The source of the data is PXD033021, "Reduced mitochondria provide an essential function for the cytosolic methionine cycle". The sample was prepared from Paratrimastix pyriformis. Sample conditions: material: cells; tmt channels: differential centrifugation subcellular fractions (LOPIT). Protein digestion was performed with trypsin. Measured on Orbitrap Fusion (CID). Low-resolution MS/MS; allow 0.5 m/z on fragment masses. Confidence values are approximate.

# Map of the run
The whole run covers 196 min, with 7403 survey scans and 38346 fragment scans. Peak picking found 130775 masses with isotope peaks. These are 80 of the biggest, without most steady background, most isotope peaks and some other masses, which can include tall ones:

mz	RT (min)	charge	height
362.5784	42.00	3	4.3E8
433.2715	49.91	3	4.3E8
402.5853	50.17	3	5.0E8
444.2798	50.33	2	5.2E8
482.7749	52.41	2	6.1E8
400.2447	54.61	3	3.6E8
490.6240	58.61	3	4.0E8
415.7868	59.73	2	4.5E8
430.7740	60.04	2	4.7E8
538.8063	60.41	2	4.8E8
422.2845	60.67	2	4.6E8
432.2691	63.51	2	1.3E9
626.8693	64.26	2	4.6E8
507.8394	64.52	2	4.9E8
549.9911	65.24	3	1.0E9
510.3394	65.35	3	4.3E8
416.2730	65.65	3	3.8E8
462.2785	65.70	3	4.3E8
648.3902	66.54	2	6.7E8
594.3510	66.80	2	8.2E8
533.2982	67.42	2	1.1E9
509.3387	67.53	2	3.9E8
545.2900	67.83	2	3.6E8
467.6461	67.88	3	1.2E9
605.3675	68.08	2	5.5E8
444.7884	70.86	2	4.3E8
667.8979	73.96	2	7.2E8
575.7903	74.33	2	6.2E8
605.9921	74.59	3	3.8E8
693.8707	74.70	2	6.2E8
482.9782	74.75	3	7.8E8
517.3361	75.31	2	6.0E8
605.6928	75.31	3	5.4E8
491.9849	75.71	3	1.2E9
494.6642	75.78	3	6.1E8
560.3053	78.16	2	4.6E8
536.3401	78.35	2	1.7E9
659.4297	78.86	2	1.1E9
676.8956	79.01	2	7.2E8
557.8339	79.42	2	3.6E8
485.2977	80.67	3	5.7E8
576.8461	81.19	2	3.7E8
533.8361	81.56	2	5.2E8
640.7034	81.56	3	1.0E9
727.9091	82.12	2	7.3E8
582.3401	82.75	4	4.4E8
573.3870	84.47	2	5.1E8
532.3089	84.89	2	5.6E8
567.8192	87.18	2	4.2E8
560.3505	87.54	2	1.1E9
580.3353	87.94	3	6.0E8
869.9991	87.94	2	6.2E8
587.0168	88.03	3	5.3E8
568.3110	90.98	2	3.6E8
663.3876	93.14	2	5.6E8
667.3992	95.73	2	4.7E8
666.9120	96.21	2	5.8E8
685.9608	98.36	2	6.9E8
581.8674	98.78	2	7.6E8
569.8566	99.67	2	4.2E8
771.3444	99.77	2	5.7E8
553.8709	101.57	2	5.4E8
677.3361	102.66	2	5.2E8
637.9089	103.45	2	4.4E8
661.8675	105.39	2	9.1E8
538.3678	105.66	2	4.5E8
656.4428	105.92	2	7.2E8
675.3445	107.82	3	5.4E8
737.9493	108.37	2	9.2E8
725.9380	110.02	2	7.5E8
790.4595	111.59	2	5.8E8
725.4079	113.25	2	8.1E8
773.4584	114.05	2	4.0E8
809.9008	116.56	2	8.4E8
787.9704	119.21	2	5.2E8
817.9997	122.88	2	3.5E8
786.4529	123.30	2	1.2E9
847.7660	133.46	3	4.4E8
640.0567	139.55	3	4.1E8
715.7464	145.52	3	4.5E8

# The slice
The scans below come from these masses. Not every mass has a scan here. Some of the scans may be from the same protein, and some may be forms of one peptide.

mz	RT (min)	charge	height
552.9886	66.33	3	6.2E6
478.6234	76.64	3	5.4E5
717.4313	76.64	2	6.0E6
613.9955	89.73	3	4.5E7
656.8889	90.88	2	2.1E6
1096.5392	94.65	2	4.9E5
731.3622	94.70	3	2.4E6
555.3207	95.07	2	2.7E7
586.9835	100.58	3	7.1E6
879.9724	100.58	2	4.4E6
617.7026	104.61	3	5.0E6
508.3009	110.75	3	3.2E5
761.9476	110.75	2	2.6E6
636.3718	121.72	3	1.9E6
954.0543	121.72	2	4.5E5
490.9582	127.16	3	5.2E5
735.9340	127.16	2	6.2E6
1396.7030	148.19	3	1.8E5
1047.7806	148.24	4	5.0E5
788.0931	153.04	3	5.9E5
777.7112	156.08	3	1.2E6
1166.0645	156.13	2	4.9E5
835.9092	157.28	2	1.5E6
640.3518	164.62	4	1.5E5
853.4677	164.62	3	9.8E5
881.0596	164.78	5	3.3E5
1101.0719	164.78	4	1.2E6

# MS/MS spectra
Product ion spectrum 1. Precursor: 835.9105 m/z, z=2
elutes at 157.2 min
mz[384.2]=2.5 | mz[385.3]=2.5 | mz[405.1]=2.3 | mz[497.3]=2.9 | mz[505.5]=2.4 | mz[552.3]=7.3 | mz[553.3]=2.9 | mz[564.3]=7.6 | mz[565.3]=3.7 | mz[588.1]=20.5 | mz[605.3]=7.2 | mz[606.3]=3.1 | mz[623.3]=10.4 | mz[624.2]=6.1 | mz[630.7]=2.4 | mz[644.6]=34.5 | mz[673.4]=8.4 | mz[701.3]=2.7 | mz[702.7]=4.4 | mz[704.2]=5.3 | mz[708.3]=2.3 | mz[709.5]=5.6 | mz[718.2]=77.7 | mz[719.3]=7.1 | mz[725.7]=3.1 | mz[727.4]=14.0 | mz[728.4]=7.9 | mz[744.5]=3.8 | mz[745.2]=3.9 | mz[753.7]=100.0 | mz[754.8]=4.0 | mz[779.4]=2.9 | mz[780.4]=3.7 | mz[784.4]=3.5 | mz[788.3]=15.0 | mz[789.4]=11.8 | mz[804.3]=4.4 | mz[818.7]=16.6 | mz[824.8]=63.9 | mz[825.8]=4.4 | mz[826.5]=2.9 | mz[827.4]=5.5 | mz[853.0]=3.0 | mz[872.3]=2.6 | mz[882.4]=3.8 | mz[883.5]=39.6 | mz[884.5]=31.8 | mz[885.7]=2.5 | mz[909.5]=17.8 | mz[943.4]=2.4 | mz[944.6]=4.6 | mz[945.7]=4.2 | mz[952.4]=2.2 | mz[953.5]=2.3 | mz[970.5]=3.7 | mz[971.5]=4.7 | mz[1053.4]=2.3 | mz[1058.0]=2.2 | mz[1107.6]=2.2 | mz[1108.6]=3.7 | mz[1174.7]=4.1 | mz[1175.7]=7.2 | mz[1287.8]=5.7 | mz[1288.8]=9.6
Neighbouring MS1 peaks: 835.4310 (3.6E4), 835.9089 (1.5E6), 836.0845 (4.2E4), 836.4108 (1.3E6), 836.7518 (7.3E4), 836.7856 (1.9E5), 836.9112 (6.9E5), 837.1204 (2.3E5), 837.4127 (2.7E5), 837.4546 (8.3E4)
First choice: [TMT6plex]-GNYYGVSGM[Oxidation]LFAF
Reliability: 0.99
Source protein: NAD(P) transhydrogenase, mitochondrial (PAPYR_8461, B0F474)
Interpreted peaks:
497.3 y4
564.3 b3
565.3 b3 M+1
701.3 y6
727.4 b4
728.4 b4 M+1
784.4 b5
788.3 y7
883.5 b6
944.6 y9
952.4 b7-H2O
953.5 b7-NH3
970.5 b7
1107.6 y10
1174.7 b9
1287.8 b10

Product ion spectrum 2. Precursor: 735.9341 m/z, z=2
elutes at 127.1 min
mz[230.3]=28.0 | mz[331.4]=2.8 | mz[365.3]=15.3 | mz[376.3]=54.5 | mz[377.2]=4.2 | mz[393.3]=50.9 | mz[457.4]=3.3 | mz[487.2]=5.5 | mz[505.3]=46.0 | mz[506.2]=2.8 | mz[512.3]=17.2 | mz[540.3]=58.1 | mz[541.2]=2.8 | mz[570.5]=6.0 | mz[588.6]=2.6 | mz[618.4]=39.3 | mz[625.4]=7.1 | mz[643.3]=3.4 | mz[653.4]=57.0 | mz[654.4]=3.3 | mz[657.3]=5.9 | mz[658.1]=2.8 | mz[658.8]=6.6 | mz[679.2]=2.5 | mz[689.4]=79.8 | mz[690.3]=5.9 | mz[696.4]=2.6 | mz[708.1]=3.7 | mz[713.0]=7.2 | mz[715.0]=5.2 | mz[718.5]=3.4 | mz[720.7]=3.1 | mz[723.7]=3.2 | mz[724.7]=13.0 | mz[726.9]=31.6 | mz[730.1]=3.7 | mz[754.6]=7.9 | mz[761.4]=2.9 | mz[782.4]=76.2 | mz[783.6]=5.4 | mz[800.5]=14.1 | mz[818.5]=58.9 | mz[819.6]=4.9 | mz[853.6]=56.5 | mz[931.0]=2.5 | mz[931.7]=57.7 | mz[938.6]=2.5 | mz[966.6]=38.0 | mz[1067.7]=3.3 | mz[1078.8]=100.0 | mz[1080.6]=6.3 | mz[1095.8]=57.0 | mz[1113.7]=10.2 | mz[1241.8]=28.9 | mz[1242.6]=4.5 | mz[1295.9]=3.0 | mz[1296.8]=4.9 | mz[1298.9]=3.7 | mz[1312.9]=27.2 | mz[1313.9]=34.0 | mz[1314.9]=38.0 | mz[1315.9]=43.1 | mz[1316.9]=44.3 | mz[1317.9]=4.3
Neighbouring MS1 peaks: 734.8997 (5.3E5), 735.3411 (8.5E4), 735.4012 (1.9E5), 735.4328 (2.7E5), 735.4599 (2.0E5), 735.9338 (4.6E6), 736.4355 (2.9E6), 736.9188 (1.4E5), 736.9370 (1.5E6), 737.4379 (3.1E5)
First choice: [TMT6plex]-YFLEALEK[TMT6plex]
Reliability: 0.99
Source protein: Translation machinery-associated protein 46 (PAPYR_2783, A0ABQ8UT89)
Interpreted peaks:
365.3 a1
376.3 y1
377.2 y1 M+1
393.3 b1
505.3 y2
506.2 y2 M+1
512.3 a2
540.3 b2
541.2 b2 M+1
618.4 y3
625.4 a3
653.4 b3
654.4 b3 M+1
689.4 y4
690.3 y4 M+1
726.9 precursor-H2O++
754.6 a4
782.4 b4
783.6 b4 M+1
800.5 y5-H2O
818.5 y5
819.6 y5 M+1
853.6 b5
931.7 y6
938.6 a6
966.6 b6
1067.7 a7
1078.8 y7

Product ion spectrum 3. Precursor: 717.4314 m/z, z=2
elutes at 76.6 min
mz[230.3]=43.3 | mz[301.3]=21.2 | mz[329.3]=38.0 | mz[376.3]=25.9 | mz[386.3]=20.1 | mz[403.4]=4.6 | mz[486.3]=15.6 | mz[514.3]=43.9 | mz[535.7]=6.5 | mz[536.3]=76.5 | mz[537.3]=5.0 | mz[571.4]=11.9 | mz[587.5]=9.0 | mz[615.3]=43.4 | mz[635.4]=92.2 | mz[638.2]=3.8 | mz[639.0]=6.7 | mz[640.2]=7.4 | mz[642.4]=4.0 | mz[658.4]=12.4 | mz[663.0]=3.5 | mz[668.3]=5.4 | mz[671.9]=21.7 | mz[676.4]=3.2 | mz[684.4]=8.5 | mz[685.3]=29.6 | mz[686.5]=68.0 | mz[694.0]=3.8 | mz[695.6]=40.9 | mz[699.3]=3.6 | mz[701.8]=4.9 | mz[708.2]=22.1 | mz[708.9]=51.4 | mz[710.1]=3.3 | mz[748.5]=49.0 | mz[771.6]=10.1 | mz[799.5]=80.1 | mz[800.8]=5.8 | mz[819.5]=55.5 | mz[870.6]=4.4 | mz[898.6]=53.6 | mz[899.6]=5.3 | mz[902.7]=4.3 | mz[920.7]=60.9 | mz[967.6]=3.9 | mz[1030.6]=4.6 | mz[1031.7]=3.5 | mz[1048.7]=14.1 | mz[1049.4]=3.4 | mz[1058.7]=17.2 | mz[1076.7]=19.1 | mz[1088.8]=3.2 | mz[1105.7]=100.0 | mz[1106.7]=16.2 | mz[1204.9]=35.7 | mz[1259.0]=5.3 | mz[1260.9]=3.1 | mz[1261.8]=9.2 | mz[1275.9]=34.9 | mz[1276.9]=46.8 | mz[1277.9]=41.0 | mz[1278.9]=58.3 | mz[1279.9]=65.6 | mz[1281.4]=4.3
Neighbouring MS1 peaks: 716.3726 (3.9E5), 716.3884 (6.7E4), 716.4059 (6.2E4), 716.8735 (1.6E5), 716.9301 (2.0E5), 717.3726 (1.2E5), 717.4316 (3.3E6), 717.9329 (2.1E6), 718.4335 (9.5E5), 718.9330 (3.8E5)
First choice: [TMT6plex]-VGQTAIVC[Carbamidomethyl]K[TMT6plex]
Reliability: 0.99
Source protein: Translation machinery-associated protein 46 (PAPYR_2783, A0ABQ8UT89)
Interpreted peaks:
301.3 a1
329.3 b1
376.3 y1
386.3 b2
486.3 a3
514.3 b3
536.3 y2
537.3 y2 M+1
587.5 a4
615.3 b4
635.4 y3
658.4 a5
668.3 b5-H2O
686.5 b5
708.2 precursor-H2O++
748.5 y4
771.6 a6
799.5 b6
819.5 y5
870.6 a7
898.6 b7
899.6 b7 M+1
902.7 y6-H2O
920.7 y6
1048.7 y7
1058.7 b8
1105.7 y8
1106.7 y8 M+1

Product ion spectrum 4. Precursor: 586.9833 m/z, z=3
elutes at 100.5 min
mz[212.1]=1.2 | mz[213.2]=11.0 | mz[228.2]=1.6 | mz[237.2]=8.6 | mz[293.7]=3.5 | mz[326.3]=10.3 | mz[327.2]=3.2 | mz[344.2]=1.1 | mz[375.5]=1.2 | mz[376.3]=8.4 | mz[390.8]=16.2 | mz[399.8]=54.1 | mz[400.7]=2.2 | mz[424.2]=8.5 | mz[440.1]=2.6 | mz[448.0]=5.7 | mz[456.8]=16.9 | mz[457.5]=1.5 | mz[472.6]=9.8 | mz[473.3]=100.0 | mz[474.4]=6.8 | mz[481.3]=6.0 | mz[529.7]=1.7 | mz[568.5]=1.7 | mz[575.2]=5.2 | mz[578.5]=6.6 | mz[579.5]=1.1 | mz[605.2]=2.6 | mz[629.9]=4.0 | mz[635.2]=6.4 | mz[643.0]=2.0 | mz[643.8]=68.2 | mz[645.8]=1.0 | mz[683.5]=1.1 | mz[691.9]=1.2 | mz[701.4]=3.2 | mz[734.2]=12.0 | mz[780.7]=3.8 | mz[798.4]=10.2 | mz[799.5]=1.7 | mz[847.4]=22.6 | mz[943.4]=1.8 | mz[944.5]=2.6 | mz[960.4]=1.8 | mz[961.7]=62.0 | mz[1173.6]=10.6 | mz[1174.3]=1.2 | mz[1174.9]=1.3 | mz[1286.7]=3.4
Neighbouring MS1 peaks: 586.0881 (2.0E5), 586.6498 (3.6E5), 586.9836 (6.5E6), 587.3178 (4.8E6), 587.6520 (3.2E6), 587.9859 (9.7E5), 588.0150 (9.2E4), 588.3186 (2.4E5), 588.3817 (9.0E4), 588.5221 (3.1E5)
First choice: [TMT6plex]-EMDEINPDLPK[TMT6plex]
Reliability: 0.99
Source protein: NAD(P) transhydrogenase, mitochondrial (PAPYR_8461, B0F474)
Interpreted peaks:
237.2 y2++
293.7 y3++
376.3 y1
390.8 y5-H2O++
399.8 y5++
424.2 b5++
448.0 y6-H2O++
456.8 y6++
473.3 y2
474.4 y2 M+1
481.3 b6++
605.2 b3
643.8 b9++
701.4 y4
734.2 b4
798.4 y5
799.5 y5 M+1
847.4 b5
944.5 b6-NH3
961.7 b6
1173.6 b8
1286.7 b9

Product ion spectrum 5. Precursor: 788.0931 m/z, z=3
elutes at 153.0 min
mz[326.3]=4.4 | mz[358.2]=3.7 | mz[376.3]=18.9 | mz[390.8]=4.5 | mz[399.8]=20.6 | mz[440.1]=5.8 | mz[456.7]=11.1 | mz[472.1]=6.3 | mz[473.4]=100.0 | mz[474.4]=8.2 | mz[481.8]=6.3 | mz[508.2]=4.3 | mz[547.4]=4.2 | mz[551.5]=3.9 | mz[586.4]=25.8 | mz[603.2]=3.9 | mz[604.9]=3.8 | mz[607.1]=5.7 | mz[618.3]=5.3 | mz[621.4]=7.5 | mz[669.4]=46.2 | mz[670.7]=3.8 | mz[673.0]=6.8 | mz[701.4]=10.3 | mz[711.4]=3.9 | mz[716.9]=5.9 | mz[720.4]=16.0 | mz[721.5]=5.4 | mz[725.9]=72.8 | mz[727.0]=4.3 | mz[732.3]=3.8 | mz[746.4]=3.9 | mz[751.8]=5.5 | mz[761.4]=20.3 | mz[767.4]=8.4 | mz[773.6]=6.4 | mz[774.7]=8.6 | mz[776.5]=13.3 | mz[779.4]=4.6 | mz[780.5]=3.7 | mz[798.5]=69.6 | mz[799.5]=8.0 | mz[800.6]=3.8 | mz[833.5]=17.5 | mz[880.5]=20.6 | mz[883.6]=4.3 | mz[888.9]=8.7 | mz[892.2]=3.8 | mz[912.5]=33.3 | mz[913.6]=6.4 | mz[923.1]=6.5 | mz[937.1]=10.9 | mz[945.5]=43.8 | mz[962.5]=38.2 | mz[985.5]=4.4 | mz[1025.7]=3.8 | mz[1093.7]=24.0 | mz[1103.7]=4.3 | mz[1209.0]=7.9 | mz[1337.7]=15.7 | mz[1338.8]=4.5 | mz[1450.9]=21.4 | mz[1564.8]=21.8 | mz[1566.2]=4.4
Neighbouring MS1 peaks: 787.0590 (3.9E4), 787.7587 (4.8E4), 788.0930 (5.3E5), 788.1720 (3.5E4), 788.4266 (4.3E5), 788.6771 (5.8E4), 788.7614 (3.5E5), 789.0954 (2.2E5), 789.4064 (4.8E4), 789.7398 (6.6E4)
Against scan 4, this peptide measures about 603.33 Da heavier. Recurring here: scan 4's y1, y2, y5, y5++ and y6++. Moved by the same mass, divided by the ion's charge: that scan's b4 to 1337.7 (b9 here), b5 to 1450.9 (b10 here), b5++ to 725.9 (b10++ here), b6 to 1564.8 (b11 here), b9++ to 945.5 (b14++ here).
First choice: [TMT6plex]-YDIVLEMDEINPDLPK[TMT6plex]
Reliability: 0.99
Source protein: NAD(P) transhydrogenase, mitochondrial (PAPYR_8461, B0F474)
Interpreted peaks:
376.3 y1
399.8 y5++
456.7 y6++
473.4 y2
474.4 y2 M+1
508.2 b2
586.4 y3
604.9 b8++
621.4 b3
669.4 b9++
716.9 b10-H2O++
720.4 b4
721.5 b4 M+1
725.9 b10++
798.5 y5
799.5 y5 M+1
833.5 b5
888.9 b13++
912.5 y6
913.6 y6 M+1
945.5 b14++
962.5 b6
1025.7 y7
1093.7 b7
1337.7 b9
1338.8 b9 M+1
1450.9 b10
1564.8 b11

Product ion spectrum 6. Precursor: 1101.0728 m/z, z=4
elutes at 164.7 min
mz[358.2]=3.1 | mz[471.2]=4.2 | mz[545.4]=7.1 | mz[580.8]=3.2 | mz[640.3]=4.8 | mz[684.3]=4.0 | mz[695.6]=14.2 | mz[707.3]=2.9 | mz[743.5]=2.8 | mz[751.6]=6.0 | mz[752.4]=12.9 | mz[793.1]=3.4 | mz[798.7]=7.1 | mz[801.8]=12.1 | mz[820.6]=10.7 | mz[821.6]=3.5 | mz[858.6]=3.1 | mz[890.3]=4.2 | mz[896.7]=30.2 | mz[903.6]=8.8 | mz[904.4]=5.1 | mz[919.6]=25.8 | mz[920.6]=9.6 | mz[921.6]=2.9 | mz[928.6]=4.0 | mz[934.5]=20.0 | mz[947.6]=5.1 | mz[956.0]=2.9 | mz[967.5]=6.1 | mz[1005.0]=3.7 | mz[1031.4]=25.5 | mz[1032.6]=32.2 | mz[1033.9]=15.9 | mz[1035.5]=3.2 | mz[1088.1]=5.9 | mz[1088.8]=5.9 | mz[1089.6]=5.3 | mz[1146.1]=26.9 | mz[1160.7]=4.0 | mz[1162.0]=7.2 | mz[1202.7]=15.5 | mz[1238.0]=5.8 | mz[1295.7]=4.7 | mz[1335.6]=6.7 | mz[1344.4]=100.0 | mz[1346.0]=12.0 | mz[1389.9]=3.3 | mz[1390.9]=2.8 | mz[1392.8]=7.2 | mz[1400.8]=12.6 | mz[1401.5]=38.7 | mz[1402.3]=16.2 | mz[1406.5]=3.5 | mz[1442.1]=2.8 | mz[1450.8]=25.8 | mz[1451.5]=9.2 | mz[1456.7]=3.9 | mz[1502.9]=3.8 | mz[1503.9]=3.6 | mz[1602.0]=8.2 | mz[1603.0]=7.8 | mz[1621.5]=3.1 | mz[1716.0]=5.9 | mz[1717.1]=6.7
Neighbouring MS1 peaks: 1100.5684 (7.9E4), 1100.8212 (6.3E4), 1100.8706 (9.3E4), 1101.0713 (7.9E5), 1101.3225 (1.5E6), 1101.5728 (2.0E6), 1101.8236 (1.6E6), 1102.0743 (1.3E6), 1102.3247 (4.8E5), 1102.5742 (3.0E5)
First choice: [TMT6plex]-TDC[Carbamidomethyl]TLVIGANDIVNPDALDNPASPIANMPVIHAWEAK[TMT6plex]
Reliability: 0.99
Source protein: NAD(P) transhydrogenase, mitochondrial (PAPYR_8461, B0F474)
Interpreted peaks:
695.6 b11++
707.3 b4
798.7 y12++
801.8 b13++
820.6 b5
821.6 b5 M+1
903.6 y14++
919.6 b6
920.6 b6 M+1
934.5 y24+++
967.5 y25+++
1031.4 y17++
1032.6 b7
1088.1 y18++
1160.7 b9
1238.0 y21++
1389.9 b11
1390.9 b11 M+1
1400.8 y24++
1502.9 b12
1503.9 b12 M+1
1602.0 b13
1603.0 b13 M+1
1621.5 y28++
1716.0 b14
1717.1 b14 M+1

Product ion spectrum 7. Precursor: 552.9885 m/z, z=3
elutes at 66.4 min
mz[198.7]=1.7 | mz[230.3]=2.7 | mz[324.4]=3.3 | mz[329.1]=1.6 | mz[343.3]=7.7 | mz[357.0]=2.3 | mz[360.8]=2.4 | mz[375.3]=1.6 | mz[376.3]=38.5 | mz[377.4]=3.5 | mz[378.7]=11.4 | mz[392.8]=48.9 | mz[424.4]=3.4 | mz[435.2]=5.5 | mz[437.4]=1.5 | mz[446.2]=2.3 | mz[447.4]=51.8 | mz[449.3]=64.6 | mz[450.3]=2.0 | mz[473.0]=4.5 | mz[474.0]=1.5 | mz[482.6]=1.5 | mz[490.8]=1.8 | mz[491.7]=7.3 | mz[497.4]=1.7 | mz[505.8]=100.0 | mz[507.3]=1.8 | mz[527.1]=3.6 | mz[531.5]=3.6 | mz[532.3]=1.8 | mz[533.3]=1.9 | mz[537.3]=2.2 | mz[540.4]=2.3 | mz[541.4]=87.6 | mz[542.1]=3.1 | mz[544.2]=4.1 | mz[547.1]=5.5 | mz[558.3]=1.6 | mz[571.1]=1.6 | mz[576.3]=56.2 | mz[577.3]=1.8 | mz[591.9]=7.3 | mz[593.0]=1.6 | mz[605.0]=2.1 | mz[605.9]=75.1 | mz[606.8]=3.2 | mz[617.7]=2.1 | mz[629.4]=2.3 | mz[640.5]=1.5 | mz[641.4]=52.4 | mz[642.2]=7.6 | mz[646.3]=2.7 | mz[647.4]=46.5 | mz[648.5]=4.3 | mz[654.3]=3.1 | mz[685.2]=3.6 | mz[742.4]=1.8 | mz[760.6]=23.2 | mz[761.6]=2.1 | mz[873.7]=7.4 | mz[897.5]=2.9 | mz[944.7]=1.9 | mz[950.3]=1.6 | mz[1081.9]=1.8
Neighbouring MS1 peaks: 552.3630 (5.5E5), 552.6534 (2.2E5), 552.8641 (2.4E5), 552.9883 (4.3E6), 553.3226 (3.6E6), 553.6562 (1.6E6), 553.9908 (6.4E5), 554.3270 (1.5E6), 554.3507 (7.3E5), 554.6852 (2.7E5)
First choice: [TMT6plex]-GHM[Oxidation]NVLLAEAK[TMT6plex]
Reliability: 0.99
Source protein: NAD(P) transhydrogenase, mitochondrial (PAPYR_8461, B0F474)
Interpreted peaks:
343.3 b4++
376.3 y1
377.4 y1 M+1
392.8 b5++
424.4 b2
447.4 y2
449.3 b6++
505.8 b7++
541.4 b8++
576.3 y3
577.3 y3 M+1
605.9 b9++
629.4 y4-H2O
641.4 b10++
647.4 y4
648.5 y4 M+1
685.2 b4
760.6 y5
761.6 y5 M+1
873.7 y6
897.5 b6

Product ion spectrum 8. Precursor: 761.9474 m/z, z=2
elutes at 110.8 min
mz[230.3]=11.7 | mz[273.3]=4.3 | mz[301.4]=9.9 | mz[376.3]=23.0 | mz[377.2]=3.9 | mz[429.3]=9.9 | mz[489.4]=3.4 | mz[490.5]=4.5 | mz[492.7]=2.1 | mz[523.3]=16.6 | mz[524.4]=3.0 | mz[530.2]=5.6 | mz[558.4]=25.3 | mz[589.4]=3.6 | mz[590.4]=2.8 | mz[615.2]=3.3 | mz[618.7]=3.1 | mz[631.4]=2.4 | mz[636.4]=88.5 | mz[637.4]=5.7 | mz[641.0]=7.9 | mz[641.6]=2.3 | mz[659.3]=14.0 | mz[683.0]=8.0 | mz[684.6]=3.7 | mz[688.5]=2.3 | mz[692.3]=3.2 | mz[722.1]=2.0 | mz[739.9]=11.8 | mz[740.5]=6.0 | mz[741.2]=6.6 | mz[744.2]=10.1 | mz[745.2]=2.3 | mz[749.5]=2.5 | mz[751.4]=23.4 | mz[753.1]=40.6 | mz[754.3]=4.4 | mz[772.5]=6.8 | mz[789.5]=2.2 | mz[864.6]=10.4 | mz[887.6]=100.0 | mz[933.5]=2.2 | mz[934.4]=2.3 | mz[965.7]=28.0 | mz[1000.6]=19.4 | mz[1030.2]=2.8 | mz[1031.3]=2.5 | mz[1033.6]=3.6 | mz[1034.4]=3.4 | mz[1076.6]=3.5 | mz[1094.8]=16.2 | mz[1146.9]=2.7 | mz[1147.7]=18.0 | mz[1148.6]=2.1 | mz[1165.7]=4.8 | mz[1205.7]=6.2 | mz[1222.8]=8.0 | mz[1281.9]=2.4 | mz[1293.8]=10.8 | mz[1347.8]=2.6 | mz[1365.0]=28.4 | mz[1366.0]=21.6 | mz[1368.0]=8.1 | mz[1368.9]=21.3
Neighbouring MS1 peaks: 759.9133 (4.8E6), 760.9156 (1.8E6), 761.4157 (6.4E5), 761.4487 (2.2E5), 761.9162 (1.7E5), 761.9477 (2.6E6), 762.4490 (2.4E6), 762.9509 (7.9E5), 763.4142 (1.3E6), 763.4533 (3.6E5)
First choice: [TMT6plex]-AQETIDLFK[TMT6plex]
Reliability: 0.99
Source protein: NAD(P) transhydrogenase, mitochondrial (PAPYR_8461, B0F474)
Interpreted peaks:
273.3 a1
301.4 b1
376.3 y1
377.2 y1 M+1
429.3 b2
523.3 y2
524.4 y2 M+1
558.4 b3
631.4 a4
636.4 y3
637.4 y3 M+1
641.6 b4-H2O
659.3 b4
751.4 y4
753.1 precursor-H2O++
772.5 b5
864.6 y5
887.6 b6
965.7 y6
1000.6 b7
1076.6 y7-H2O
1094.8 y7
1147.7 b8
1148.6 b8 M+1
1205.7 y8-NH3
1222.8 y8

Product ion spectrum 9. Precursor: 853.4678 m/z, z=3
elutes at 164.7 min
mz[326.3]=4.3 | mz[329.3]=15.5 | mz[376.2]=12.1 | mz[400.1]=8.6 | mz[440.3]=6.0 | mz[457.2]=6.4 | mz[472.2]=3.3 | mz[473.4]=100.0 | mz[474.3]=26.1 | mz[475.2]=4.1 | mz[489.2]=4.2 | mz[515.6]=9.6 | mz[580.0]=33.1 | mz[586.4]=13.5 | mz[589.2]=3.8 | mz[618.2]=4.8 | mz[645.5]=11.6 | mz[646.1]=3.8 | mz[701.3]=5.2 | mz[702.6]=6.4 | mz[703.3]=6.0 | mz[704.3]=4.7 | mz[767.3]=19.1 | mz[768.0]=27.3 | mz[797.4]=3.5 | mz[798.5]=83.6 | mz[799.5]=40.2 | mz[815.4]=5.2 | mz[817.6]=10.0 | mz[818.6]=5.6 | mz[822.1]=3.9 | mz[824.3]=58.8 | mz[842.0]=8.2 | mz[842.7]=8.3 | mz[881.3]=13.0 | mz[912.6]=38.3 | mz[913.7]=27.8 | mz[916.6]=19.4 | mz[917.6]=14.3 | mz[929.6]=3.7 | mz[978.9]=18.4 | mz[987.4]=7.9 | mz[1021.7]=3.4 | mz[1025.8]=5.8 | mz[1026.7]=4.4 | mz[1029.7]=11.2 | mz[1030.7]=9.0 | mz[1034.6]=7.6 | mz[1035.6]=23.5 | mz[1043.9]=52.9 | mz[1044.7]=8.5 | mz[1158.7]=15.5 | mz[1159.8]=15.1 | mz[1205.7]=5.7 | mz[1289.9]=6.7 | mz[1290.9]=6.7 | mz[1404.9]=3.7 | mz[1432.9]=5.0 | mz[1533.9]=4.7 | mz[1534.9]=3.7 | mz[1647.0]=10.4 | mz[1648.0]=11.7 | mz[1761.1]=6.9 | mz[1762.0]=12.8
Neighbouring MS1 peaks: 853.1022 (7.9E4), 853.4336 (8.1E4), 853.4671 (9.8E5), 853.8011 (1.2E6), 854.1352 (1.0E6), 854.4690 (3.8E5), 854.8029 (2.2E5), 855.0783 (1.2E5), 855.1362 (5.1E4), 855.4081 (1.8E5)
Against scan 5, this peptide measures about 196.12 Da heavier. The peaks in common include scan 5's y1, y2, y3, y5, y5++, y6 and y7. Moved by the same mass: that scan's b3 to 817.6 (b5 here), b4 to 916.6 (b6 here), b5 to 1029.7 (b7 here), b6 to 1158.7 (b8 here), b7 to 1289.9 (b9 here).
First choice: [TMT6plex]-VPYDIVLEMDEINPDLPK[TMT6plex]
Reliability: 0.99
Source protein: NAD(P) transhydrogenase, mitochondrial (PAPYR_8461, B0F474)
Interpreted peaks:
329.3 b1
376.2 y1
400.1 y5++
473.4 y2
474.3 y2 M+1
515.6 b7++
580.0 b8++
586.4 y3
589.2 b3
645.5 b9++
767.3 b11++
798.5 y5
799.5 y5 M+1
817.6 b5
818.6 b5 M+1
822.1 y12++
824.3 b12++
881.3 b13++
912.6 y6
913.7 y6 M+1
916.6 b6
917.6 b6 M+1
929.6 b14++
1025.8 y7
1026.7 y7 M+1
1029.7 b7
1030.7 b7 M+1
1034.6 b16-H2O++
1043.9 b16++
1158.7 b8
1289.9 b9
1290.9 b9 M+1
1404.9 b10
1533.9 b11
1534.9 b11 M+1
1647.0 b12
1648.0 b12 M+1
1761.1 b13

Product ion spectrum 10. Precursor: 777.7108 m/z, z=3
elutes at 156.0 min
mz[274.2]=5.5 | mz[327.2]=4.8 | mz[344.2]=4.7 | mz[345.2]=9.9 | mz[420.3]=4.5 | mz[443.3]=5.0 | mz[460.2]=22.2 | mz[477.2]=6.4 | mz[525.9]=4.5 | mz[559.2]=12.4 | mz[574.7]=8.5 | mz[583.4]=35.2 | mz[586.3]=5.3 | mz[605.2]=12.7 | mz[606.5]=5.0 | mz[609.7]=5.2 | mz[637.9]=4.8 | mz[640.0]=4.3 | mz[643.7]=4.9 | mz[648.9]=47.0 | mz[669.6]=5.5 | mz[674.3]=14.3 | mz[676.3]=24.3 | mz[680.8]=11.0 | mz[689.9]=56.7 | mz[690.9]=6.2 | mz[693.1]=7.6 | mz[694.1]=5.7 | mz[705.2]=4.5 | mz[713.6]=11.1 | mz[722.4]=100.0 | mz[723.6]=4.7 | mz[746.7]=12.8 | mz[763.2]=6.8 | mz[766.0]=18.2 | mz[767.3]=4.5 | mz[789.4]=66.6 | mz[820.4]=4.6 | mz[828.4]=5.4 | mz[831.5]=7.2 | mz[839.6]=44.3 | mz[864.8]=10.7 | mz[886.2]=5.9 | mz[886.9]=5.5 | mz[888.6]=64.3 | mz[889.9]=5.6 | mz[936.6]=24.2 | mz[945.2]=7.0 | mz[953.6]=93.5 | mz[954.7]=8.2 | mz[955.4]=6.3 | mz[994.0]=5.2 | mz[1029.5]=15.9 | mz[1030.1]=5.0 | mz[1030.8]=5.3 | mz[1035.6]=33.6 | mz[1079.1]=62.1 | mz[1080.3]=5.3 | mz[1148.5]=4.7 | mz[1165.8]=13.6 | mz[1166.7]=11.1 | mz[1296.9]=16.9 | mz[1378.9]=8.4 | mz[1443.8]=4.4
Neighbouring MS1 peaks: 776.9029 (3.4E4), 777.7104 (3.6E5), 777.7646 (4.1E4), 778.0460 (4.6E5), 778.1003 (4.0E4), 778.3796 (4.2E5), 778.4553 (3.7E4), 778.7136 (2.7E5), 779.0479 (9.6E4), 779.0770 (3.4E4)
First choice: [TMT6plex]-DLFAYNPDMFVDDVDAVR
Reliability: 0.99
Source protein: Translation machinery-associated protein 46 (PAPYR_2783, A0ABQ8UT89)
Interpreted peaks:
274.2 y2
345.2 y3 or b1
443.3 y4-NH3
460.2 y4
559.2 y5
583.4 b8++ or y10++
605.2 b3
640.0 b9-H2O++
648.9 b9++
674.3 y6
676.3 b4
680.8 y12-H2O++
689.9 y12++
713.6 b10-H2O++
722.4 b10++
746.7 y13++
789.4 y7
828.4 y14++
839.6 b5
886.9 b13++
888.6 y8
936.6 b14++ or b6-NH3
953.6 b6
954.7 b6 M+1
1029.5 b16++
1035.6 y9
1079.1 b17++
1165.8 b8
1296.9 b9
1378.9 y12
1443.8 b10

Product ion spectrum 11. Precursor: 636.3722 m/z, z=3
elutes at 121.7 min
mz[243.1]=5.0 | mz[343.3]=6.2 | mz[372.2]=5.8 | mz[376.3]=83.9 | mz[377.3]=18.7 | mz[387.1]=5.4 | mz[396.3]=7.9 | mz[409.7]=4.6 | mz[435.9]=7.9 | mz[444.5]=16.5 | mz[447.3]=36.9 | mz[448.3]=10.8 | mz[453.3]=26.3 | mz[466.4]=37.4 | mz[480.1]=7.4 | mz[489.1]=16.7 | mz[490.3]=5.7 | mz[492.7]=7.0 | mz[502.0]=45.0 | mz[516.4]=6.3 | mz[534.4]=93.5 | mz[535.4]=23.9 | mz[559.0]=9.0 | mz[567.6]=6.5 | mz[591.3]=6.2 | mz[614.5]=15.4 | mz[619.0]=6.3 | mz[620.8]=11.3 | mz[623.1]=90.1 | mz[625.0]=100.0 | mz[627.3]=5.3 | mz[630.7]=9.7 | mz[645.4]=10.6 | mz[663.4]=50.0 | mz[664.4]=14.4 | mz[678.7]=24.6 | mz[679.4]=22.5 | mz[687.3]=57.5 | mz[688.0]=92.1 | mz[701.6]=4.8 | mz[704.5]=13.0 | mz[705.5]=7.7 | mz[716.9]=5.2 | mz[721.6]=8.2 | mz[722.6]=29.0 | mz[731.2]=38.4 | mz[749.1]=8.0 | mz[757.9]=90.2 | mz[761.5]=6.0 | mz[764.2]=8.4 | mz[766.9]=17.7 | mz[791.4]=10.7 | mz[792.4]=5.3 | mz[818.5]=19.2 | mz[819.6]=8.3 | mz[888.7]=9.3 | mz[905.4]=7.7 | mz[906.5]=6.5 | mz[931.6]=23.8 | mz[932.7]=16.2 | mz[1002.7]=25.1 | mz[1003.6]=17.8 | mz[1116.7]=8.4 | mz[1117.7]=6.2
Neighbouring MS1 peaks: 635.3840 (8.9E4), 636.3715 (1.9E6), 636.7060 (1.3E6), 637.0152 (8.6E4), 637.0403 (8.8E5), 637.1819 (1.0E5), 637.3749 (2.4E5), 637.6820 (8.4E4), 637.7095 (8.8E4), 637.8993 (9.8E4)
First choice: [TMT6plex]-IFTLGGLANQESAK[TMT6plex]
Reliability: 0.99
Source protein: NAD(P) transhydrogenase, mitochondrial (PAPYR_8461, B0F474)
Interpreted peaks:
343.3 b1
376.3 y1
377.3 y1 M+1
396.3 y5++
447.3 y2
448.3 y2 M+1
453.3 y6++
466.4 b7++
489.1 y7++
490.3 b2
492.7 b8-H2O++
502.0 b8++
516.4 y3-H2O
534.4 y3
535.4 y3 M+1
559.0 b9++
591.3 b3
623.1 b10++
630.7 precursor-H2O+++
645.4 y4-H2O
663.4 y4
664.4 y4 M+1
687.3 b11++
704.5 b4
705.5 b4 M+1
731.2 b12++
761.5 b5
766.9 b13++
791.4 y5
792.4 y5 M+1
818.5 b6
819.6 b6 M+1
905.4 y6
931.6 b7
932.7 b7 M+1
1002.7 b8
1003.6 b8 M+1
1116.7 b9
1117.7 b9 M+1

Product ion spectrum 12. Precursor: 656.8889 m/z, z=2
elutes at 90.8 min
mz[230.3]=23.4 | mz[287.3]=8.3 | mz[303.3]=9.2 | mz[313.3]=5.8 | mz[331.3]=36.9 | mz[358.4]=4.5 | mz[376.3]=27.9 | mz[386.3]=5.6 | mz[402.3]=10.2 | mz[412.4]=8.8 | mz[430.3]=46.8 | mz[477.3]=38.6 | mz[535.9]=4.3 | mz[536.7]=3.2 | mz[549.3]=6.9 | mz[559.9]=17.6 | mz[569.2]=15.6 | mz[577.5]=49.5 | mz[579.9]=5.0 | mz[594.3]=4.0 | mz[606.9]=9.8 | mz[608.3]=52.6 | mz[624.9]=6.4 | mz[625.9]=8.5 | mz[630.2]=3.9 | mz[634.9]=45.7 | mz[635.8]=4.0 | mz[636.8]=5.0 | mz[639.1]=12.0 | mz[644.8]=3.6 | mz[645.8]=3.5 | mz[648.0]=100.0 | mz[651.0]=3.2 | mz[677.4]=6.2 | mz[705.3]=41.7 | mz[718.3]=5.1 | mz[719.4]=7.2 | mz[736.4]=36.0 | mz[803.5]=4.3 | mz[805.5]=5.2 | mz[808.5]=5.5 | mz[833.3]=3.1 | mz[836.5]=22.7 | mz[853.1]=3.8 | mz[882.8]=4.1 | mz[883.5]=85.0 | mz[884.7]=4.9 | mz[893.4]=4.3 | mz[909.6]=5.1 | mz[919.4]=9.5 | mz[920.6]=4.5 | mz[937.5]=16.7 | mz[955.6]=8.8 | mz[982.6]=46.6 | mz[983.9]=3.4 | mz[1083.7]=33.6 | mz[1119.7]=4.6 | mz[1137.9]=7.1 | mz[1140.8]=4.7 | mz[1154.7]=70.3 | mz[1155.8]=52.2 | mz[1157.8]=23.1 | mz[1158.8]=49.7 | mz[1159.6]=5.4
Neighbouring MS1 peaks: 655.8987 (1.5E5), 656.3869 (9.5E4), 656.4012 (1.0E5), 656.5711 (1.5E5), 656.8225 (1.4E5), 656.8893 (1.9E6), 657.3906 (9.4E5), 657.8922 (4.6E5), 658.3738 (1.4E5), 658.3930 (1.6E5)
First choice: [TMT6plex]-TVFQMTK[TMT6plex]
Reliability: 0.99
Source protein: NAD(P) transhydrogenase, mitochondrial (PAPYR_8461, B0F474)
Interpreted peaks:
303.3 a1
331.3 b1
376.3 y1
402.3 a2
412.4 b2-H2O
430.3 b2
477.3 y2
549.3 a3
577.5 b3
608.3 y3
648.0 precursor-H2O++
677.4 a4
705.3 b4
719.4 y4-NH3
736.4 y4
808.5 a5
836.5 b5
883.5 y5
884.7 y5 M+1
909.6 a6
919.4 b6-H2O
937.5 b6
982.6 y6

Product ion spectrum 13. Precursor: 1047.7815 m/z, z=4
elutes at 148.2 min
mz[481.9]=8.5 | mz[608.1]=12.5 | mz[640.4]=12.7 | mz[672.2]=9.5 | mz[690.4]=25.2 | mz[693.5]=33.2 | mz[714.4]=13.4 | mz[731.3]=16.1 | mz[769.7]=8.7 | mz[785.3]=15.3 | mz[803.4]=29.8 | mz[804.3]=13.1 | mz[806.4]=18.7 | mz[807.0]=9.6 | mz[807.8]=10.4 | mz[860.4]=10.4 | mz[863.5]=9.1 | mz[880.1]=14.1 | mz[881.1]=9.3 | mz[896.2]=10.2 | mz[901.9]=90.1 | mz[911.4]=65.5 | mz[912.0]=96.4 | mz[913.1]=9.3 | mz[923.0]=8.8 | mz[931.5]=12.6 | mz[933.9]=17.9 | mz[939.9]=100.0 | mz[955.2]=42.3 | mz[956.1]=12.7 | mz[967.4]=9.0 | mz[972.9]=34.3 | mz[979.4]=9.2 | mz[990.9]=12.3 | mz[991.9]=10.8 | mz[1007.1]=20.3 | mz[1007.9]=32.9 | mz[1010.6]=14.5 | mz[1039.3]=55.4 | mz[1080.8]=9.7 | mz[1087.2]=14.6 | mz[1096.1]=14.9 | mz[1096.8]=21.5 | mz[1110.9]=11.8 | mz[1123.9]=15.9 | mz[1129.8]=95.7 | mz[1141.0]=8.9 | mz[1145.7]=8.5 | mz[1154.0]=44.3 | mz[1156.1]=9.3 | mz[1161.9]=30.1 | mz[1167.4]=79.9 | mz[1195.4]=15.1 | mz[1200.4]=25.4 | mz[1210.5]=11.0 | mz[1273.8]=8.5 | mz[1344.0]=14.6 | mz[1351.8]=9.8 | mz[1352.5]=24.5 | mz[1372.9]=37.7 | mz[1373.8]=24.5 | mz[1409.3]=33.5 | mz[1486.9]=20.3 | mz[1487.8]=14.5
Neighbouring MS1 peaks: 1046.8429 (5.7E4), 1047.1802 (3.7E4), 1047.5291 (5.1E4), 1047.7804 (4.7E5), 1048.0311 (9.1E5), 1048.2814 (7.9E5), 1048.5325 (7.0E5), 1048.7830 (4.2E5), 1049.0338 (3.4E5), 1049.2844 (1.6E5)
First choice: TDC[Carbamidomethyl]TLVIGANDIVNPDALDNPASPIANM[Oxidation]PVIHAWEAK[TMT6plex]
Reliability: 0.99
Source protein: NAD(P) transhydrogenase, mitochondrial (PAPYR_8461, B0F474)
Interpreted peaks:
690.4 b6
731.3 y18+++
769.7 y19+++
803.4 b7
804.3 b7 M+1
860.4 b8
901.9 y23+++
931.5 b9
939.9 y24+++
955.2 y15++
972.9 y25+++
1010.6 y26+++
1039.3 y17++
1096.1 y18++ or b21-H2O++
1141.0 b22++
1154.0 y19++
1167.4 y31+++
1200.4 y32+++
1210.5 y20++
1273.8 b12
1351.8 y23++
1372.9 b13 or b27-H2O++
1486.9 b14
1487.8 b14 M+1

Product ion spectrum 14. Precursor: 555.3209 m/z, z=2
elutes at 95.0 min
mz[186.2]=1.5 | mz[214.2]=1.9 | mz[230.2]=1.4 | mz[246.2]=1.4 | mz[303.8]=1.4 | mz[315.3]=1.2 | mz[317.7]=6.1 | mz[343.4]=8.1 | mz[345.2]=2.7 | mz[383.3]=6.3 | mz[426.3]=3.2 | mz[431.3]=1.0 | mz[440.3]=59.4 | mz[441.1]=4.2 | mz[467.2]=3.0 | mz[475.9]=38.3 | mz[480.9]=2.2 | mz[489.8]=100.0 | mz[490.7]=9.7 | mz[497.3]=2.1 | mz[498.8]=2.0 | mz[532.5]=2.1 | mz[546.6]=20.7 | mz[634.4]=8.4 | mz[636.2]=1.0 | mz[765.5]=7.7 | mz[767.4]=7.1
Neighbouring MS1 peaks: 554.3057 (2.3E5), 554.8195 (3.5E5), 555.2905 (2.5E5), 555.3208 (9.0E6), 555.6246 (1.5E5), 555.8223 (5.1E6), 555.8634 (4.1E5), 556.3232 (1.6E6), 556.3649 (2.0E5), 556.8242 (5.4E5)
First choice: [TMT6plex]-LPGHMNVL
Reliability: 0.99
Source protein: NAD(P) transhydrogenase, mitochondrial (PAPYR_8461, B0F474)
Interpreted peaks:
315.3 a1
317.7 b4++
343.4 b1
345.2 y3
383.3 b5++
440.3 b2
441.1 b2 M+1
489.8 b7++
497.3 b3
546.6 precursor-H2O++
634.4 b4
765.5 b5
767.4 y7

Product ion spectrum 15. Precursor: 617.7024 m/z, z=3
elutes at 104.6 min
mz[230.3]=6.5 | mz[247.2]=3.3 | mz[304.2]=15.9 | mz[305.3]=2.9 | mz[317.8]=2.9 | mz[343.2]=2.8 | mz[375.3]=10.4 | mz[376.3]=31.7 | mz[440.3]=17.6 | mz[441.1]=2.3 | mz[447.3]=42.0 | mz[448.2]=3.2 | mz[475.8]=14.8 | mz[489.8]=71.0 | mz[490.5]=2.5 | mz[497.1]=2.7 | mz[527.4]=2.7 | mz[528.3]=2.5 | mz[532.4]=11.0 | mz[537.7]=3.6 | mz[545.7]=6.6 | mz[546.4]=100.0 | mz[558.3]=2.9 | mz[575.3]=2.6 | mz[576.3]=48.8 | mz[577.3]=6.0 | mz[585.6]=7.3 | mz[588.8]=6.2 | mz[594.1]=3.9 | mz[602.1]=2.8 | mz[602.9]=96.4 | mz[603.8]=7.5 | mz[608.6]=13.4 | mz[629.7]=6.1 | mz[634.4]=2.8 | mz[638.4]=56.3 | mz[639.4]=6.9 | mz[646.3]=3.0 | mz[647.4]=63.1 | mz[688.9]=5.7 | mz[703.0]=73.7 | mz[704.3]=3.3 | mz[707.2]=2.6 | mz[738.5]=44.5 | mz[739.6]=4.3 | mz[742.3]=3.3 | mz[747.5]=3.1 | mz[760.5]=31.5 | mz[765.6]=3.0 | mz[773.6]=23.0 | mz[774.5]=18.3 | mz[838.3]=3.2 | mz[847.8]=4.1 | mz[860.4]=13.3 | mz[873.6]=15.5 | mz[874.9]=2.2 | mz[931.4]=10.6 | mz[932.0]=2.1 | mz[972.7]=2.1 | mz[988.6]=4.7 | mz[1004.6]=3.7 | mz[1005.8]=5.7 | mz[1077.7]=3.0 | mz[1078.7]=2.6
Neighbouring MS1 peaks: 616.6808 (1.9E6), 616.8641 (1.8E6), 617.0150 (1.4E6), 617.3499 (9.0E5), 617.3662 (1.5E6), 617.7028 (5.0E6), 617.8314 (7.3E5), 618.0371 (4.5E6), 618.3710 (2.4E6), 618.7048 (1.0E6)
Compared with scan 14, the neutral mass is about 741.46 Da heavier. Recurring here: that scan's b1, b2, b4, b4++ and b7++.
First choice: [TMT6plex]-LPGHMNVLLAEAK[TMT6plex]
Reliability: 0.99
Source protein: NAD(P) transhydrogenase, mitochondrial (PAPYR_8461, B0F474)
Interpreted peaks:
317.8 b4++
343.2 b1
376.3 y1
440.3 b2
447.3 y2
448.2 y2 M+1
489.8 b7++
546.4 b8++
558.3 y3-H2O
576.3 y3
577.3 y3 M+1
602.9 b9++
634.4 b4
638.4 b10++
647.4 y4
703.0 b11++
738.5 b12++
747.5 b5-H2O
760.5 y5
873.6 y6
972.7 y7

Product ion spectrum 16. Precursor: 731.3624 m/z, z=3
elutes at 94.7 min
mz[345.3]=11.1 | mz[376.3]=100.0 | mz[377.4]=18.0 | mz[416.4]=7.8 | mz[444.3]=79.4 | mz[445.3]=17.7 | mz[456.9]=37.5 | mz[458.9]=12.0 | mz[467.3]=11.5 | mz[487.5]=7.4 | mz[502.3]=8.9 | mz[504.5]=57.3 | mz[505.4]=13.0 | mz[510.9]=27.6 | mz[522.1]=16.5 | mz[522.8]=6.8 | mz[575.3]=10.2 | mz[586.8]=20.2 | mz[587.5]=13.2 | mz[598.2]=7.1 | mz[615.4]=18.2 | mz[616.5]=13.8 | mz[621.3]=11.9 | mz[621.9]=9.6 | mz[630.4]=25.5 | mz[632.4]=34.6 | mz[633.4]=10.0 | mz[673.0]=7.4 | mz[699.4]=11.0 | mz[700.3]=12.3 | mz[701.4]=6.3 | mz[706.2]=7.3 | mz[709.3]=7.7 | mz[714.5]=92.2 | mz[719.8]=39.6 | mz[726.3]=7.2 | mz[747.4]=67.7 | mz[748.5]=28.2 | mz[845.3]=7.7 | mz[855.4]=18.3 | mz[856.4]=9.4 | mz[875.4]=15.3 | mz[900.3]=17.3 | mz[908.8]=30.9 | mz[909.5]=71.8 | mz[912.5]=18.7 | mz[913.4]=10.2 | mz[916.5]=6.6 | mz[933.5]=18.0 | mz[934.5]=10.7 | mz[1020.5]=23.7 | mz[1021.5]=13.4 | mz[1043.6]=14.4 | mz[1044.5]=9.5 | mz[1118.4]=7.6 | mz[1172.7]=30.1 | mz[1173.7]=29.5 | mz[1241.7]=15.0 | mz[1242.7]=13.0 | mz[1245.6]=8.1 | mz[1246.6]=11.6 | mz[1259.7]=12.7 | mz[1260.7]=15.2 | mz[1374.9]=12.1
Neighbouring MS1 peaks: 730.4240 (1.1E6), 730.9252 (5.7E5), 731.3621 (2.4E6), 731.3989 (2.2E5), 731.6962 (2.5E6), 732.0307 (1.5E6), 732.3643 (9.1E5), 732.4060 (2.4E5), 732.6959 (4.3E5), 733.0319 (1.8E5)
First choice: [TMT6plex]-DVPGQEGMESWDQQK[TMT6plex]
Reliability: 0.99
Source protein: Translation machinery-associated protein 46 (PAPYR_2783, A0ABQ8UT89)
Interpreted peaks:
345.3 b1
376.3 y1
377.4 y1 M+1
416.4 a2
444.3 b2
445.3 b2 M+1
456.9 b7++
467.3 y5++
504.5 y2
505.4 y2 M+1
510.9 y6++
522.1 b8++
575.3 y7++
586.8 b9++
615.4 y3-NH3
630.4 b10++
632.4 y3
633.4 y3 M+1
709.3 b5-NH3
714.5 b11-H2O++
726.3 b5
747.4 y4
748.5 y4 M+1
845.3 b13++
855.4 b6
856.4 b6 M+1
875.4 y13++
908.8 b14++
912.5 b7
913.4 b7 M+1
916.5 y5-NH3
933.5 y5
934.5 y5 M+1
1020.5 y6
1021.5 y6 M+1
1043.6 b8
1044.5 b8 M+1
1172.7 b9
1259.7 b10

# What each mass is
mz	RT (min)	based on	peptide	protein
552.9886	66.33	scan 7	[TMT6plex]-GHM[Oxidation]NVLLAEAK[TMT6plex]	NAD(P) transhydrogenase, mitochondrial (B0F474)
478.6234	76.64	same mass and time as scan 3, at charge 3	[TMT6plex]-VGQTAIVC[Carbamidomethyl]K[TMT6plex]	Translation machinery-associated protein 46 (A0ABQ8UT89)
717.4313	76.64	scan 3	[TMT6plex]-VGQTAIVC[Carbamidomethyl]K[TMT6plex]	Translation machinery-associated protein 46 (A0ABQ8UT89)
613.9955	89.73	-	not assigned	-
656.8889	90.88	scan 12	[TMT6plex]-TVFQMTK[TMT6plex]	NAD(P) transhydrogenase, mitochondrial (B0F474)
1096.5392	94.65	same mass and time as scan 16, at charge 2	[TMT6plex]-DVPGQEGMESWDQQK[TMT6plex]	Translation machinery-associated protein 46 (A0ABQ8UT89)
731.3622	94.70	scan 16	[TMT6plex]-DVPGQEGMESWDQQK[TMT6plex]	Translation machinery-associated protein 46 (A0ABQ8UT89)
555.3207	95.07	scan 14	[TMT6plex]-LPGHMNVL	NAD(P) transhydrogenase, mitochondrial (B0F474)
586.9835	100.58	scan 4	[TMT6plex]-EMDEINPDLPK[TMT6plex]	NAD(P) transhydrogenase, mitochondrial (B0F474)
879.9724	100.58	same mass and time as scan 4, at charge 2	[TMT6plex]-EMDEINPDLPK[TMT6plex]	NAD(P) transhydrogenase, mitochondrial (B0F474)
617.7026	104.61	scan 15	[TMT6plex]-LPGHMNVLLAEAK[TMT6plex]	NAD(P) transhydrogenase, mitochondrial (B0F474)
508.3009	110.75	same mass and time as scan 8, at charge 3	[TMT6plex]-AQETIDLFK[TMT6plex]	NAD(P) transhydrogenase, mitochondrial (B0F474)
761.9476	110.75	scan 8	[TMT6plex]-AQETIDLFK[TMT6plex]	NAD(P) transhydrogenase, mitochondrial (B0F474)
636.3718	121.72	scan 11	[TMT6plex]-IFTLGGLANQESAK[TMT6plex]	NAD(P) transhydrogenase, mitochondrial (B0F474)
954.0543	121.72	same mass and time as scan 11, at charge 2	[TMT6plex]-IFTLGGLANQESAK[TMT6plex]	NAD(P) transhydrogenase, mitochondrial (B0F474)
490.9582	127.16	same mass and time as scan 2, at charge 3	[TMT6plex]-YFLEALEK[TMT6plex]	Translation machinery-associated protein 46 (A0ABQ8UT89)
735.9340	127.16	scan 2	[TMT6plex]-YFLEALEK[TMT6plex]	Translation machinery-associated protein 46 (A0ABQ8UT89)
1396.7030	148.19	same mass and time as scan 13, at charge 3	TDC[Carbamidomethyl]TLVIGANDIVNPDALDNPASPIANM[Oxidation]PVIHAWEAK[TMT6plex]	NAD(P) transhydrogenase, mitochondrial (B0F474)
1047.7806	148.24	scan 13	TDC[Carbamidomethyl]TLVIGANDIVNPDALDNPASPIANM[Oxidation]PVIHAWEAK[TMT6plex]	NAD(P) transhydrogenase, mitochondrial (B0F474)
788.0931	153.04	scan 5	[TMT6plex]-YDIVLEMDEINPDLPK[TMT6plex]	NAD(P) transhydrogenase, mitochondrial (B0F474)
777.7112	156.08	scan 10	[TMT6plex]-DLFAYNPDMFVDDVDAVR	Translation machinery-associated protein 46 (A0ABQ8UT89)
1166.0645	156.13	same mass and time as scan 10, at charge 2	[TMT6plex]-DLFAYNPDMFVDDVDAVR	Translation machinery-associated protein 46 (A0ABQ8UT89)
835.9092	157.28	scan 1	[TMT6plex]-GNYYGVSGM[Oxidation]LFAF	NAD(P) transhydrogenase, mitochondrial (B0F474)
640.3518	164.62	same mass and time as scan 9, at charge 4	[TMT6plex]-VPYDIVLEMDEINPDLPK[TMT6plex]	NAD(P) transhydrogenase, mitochondrial (B0F474)
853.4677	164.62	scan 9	[TMT6plex]-VPYDIVLEMDEINPDLPK[TMT6plex]	NAD(P) transhydrogenase, mitochondrial (B0F474)
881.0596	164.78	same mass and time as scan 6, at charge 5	[TMT6plex]-TDC[Carbamidomethyl]TLVIGANDIVNPDALDNPASPIANMPVIHAWEAK[TMT6plex]	NAD(P) transhydrogenase, mitochondrial (B0F474)
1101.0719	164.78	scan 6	[TMT6plex]-TDC[Carbamidomethyl]TLVIGANDIVNPDALDNPASPIANMPVIHAWEAK[TMT6plex]	NAD(P) transhydrogenase, mitochondrial (B0F474)

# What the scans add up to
- Scans 1, 4, 5, 6, 7, 8, 9, 11, 12, 13, 14 and 15: 11 peptides of NAD(P) transhydrogenase, mitochondrial (PAPYR_8461, B0F474). These scans cover residues 33-46, 48-60, 331-339, 360-366 and 386-453 of its 1151 residues.
- Scans 2, 3, 10 and 16: 4 peptides of Translation machinery-associated protein 46 (PAPYR_2783, A0ABQ8UT89). These scans cover residues 141-155, 171-187 and 293-310 of its 359 residues.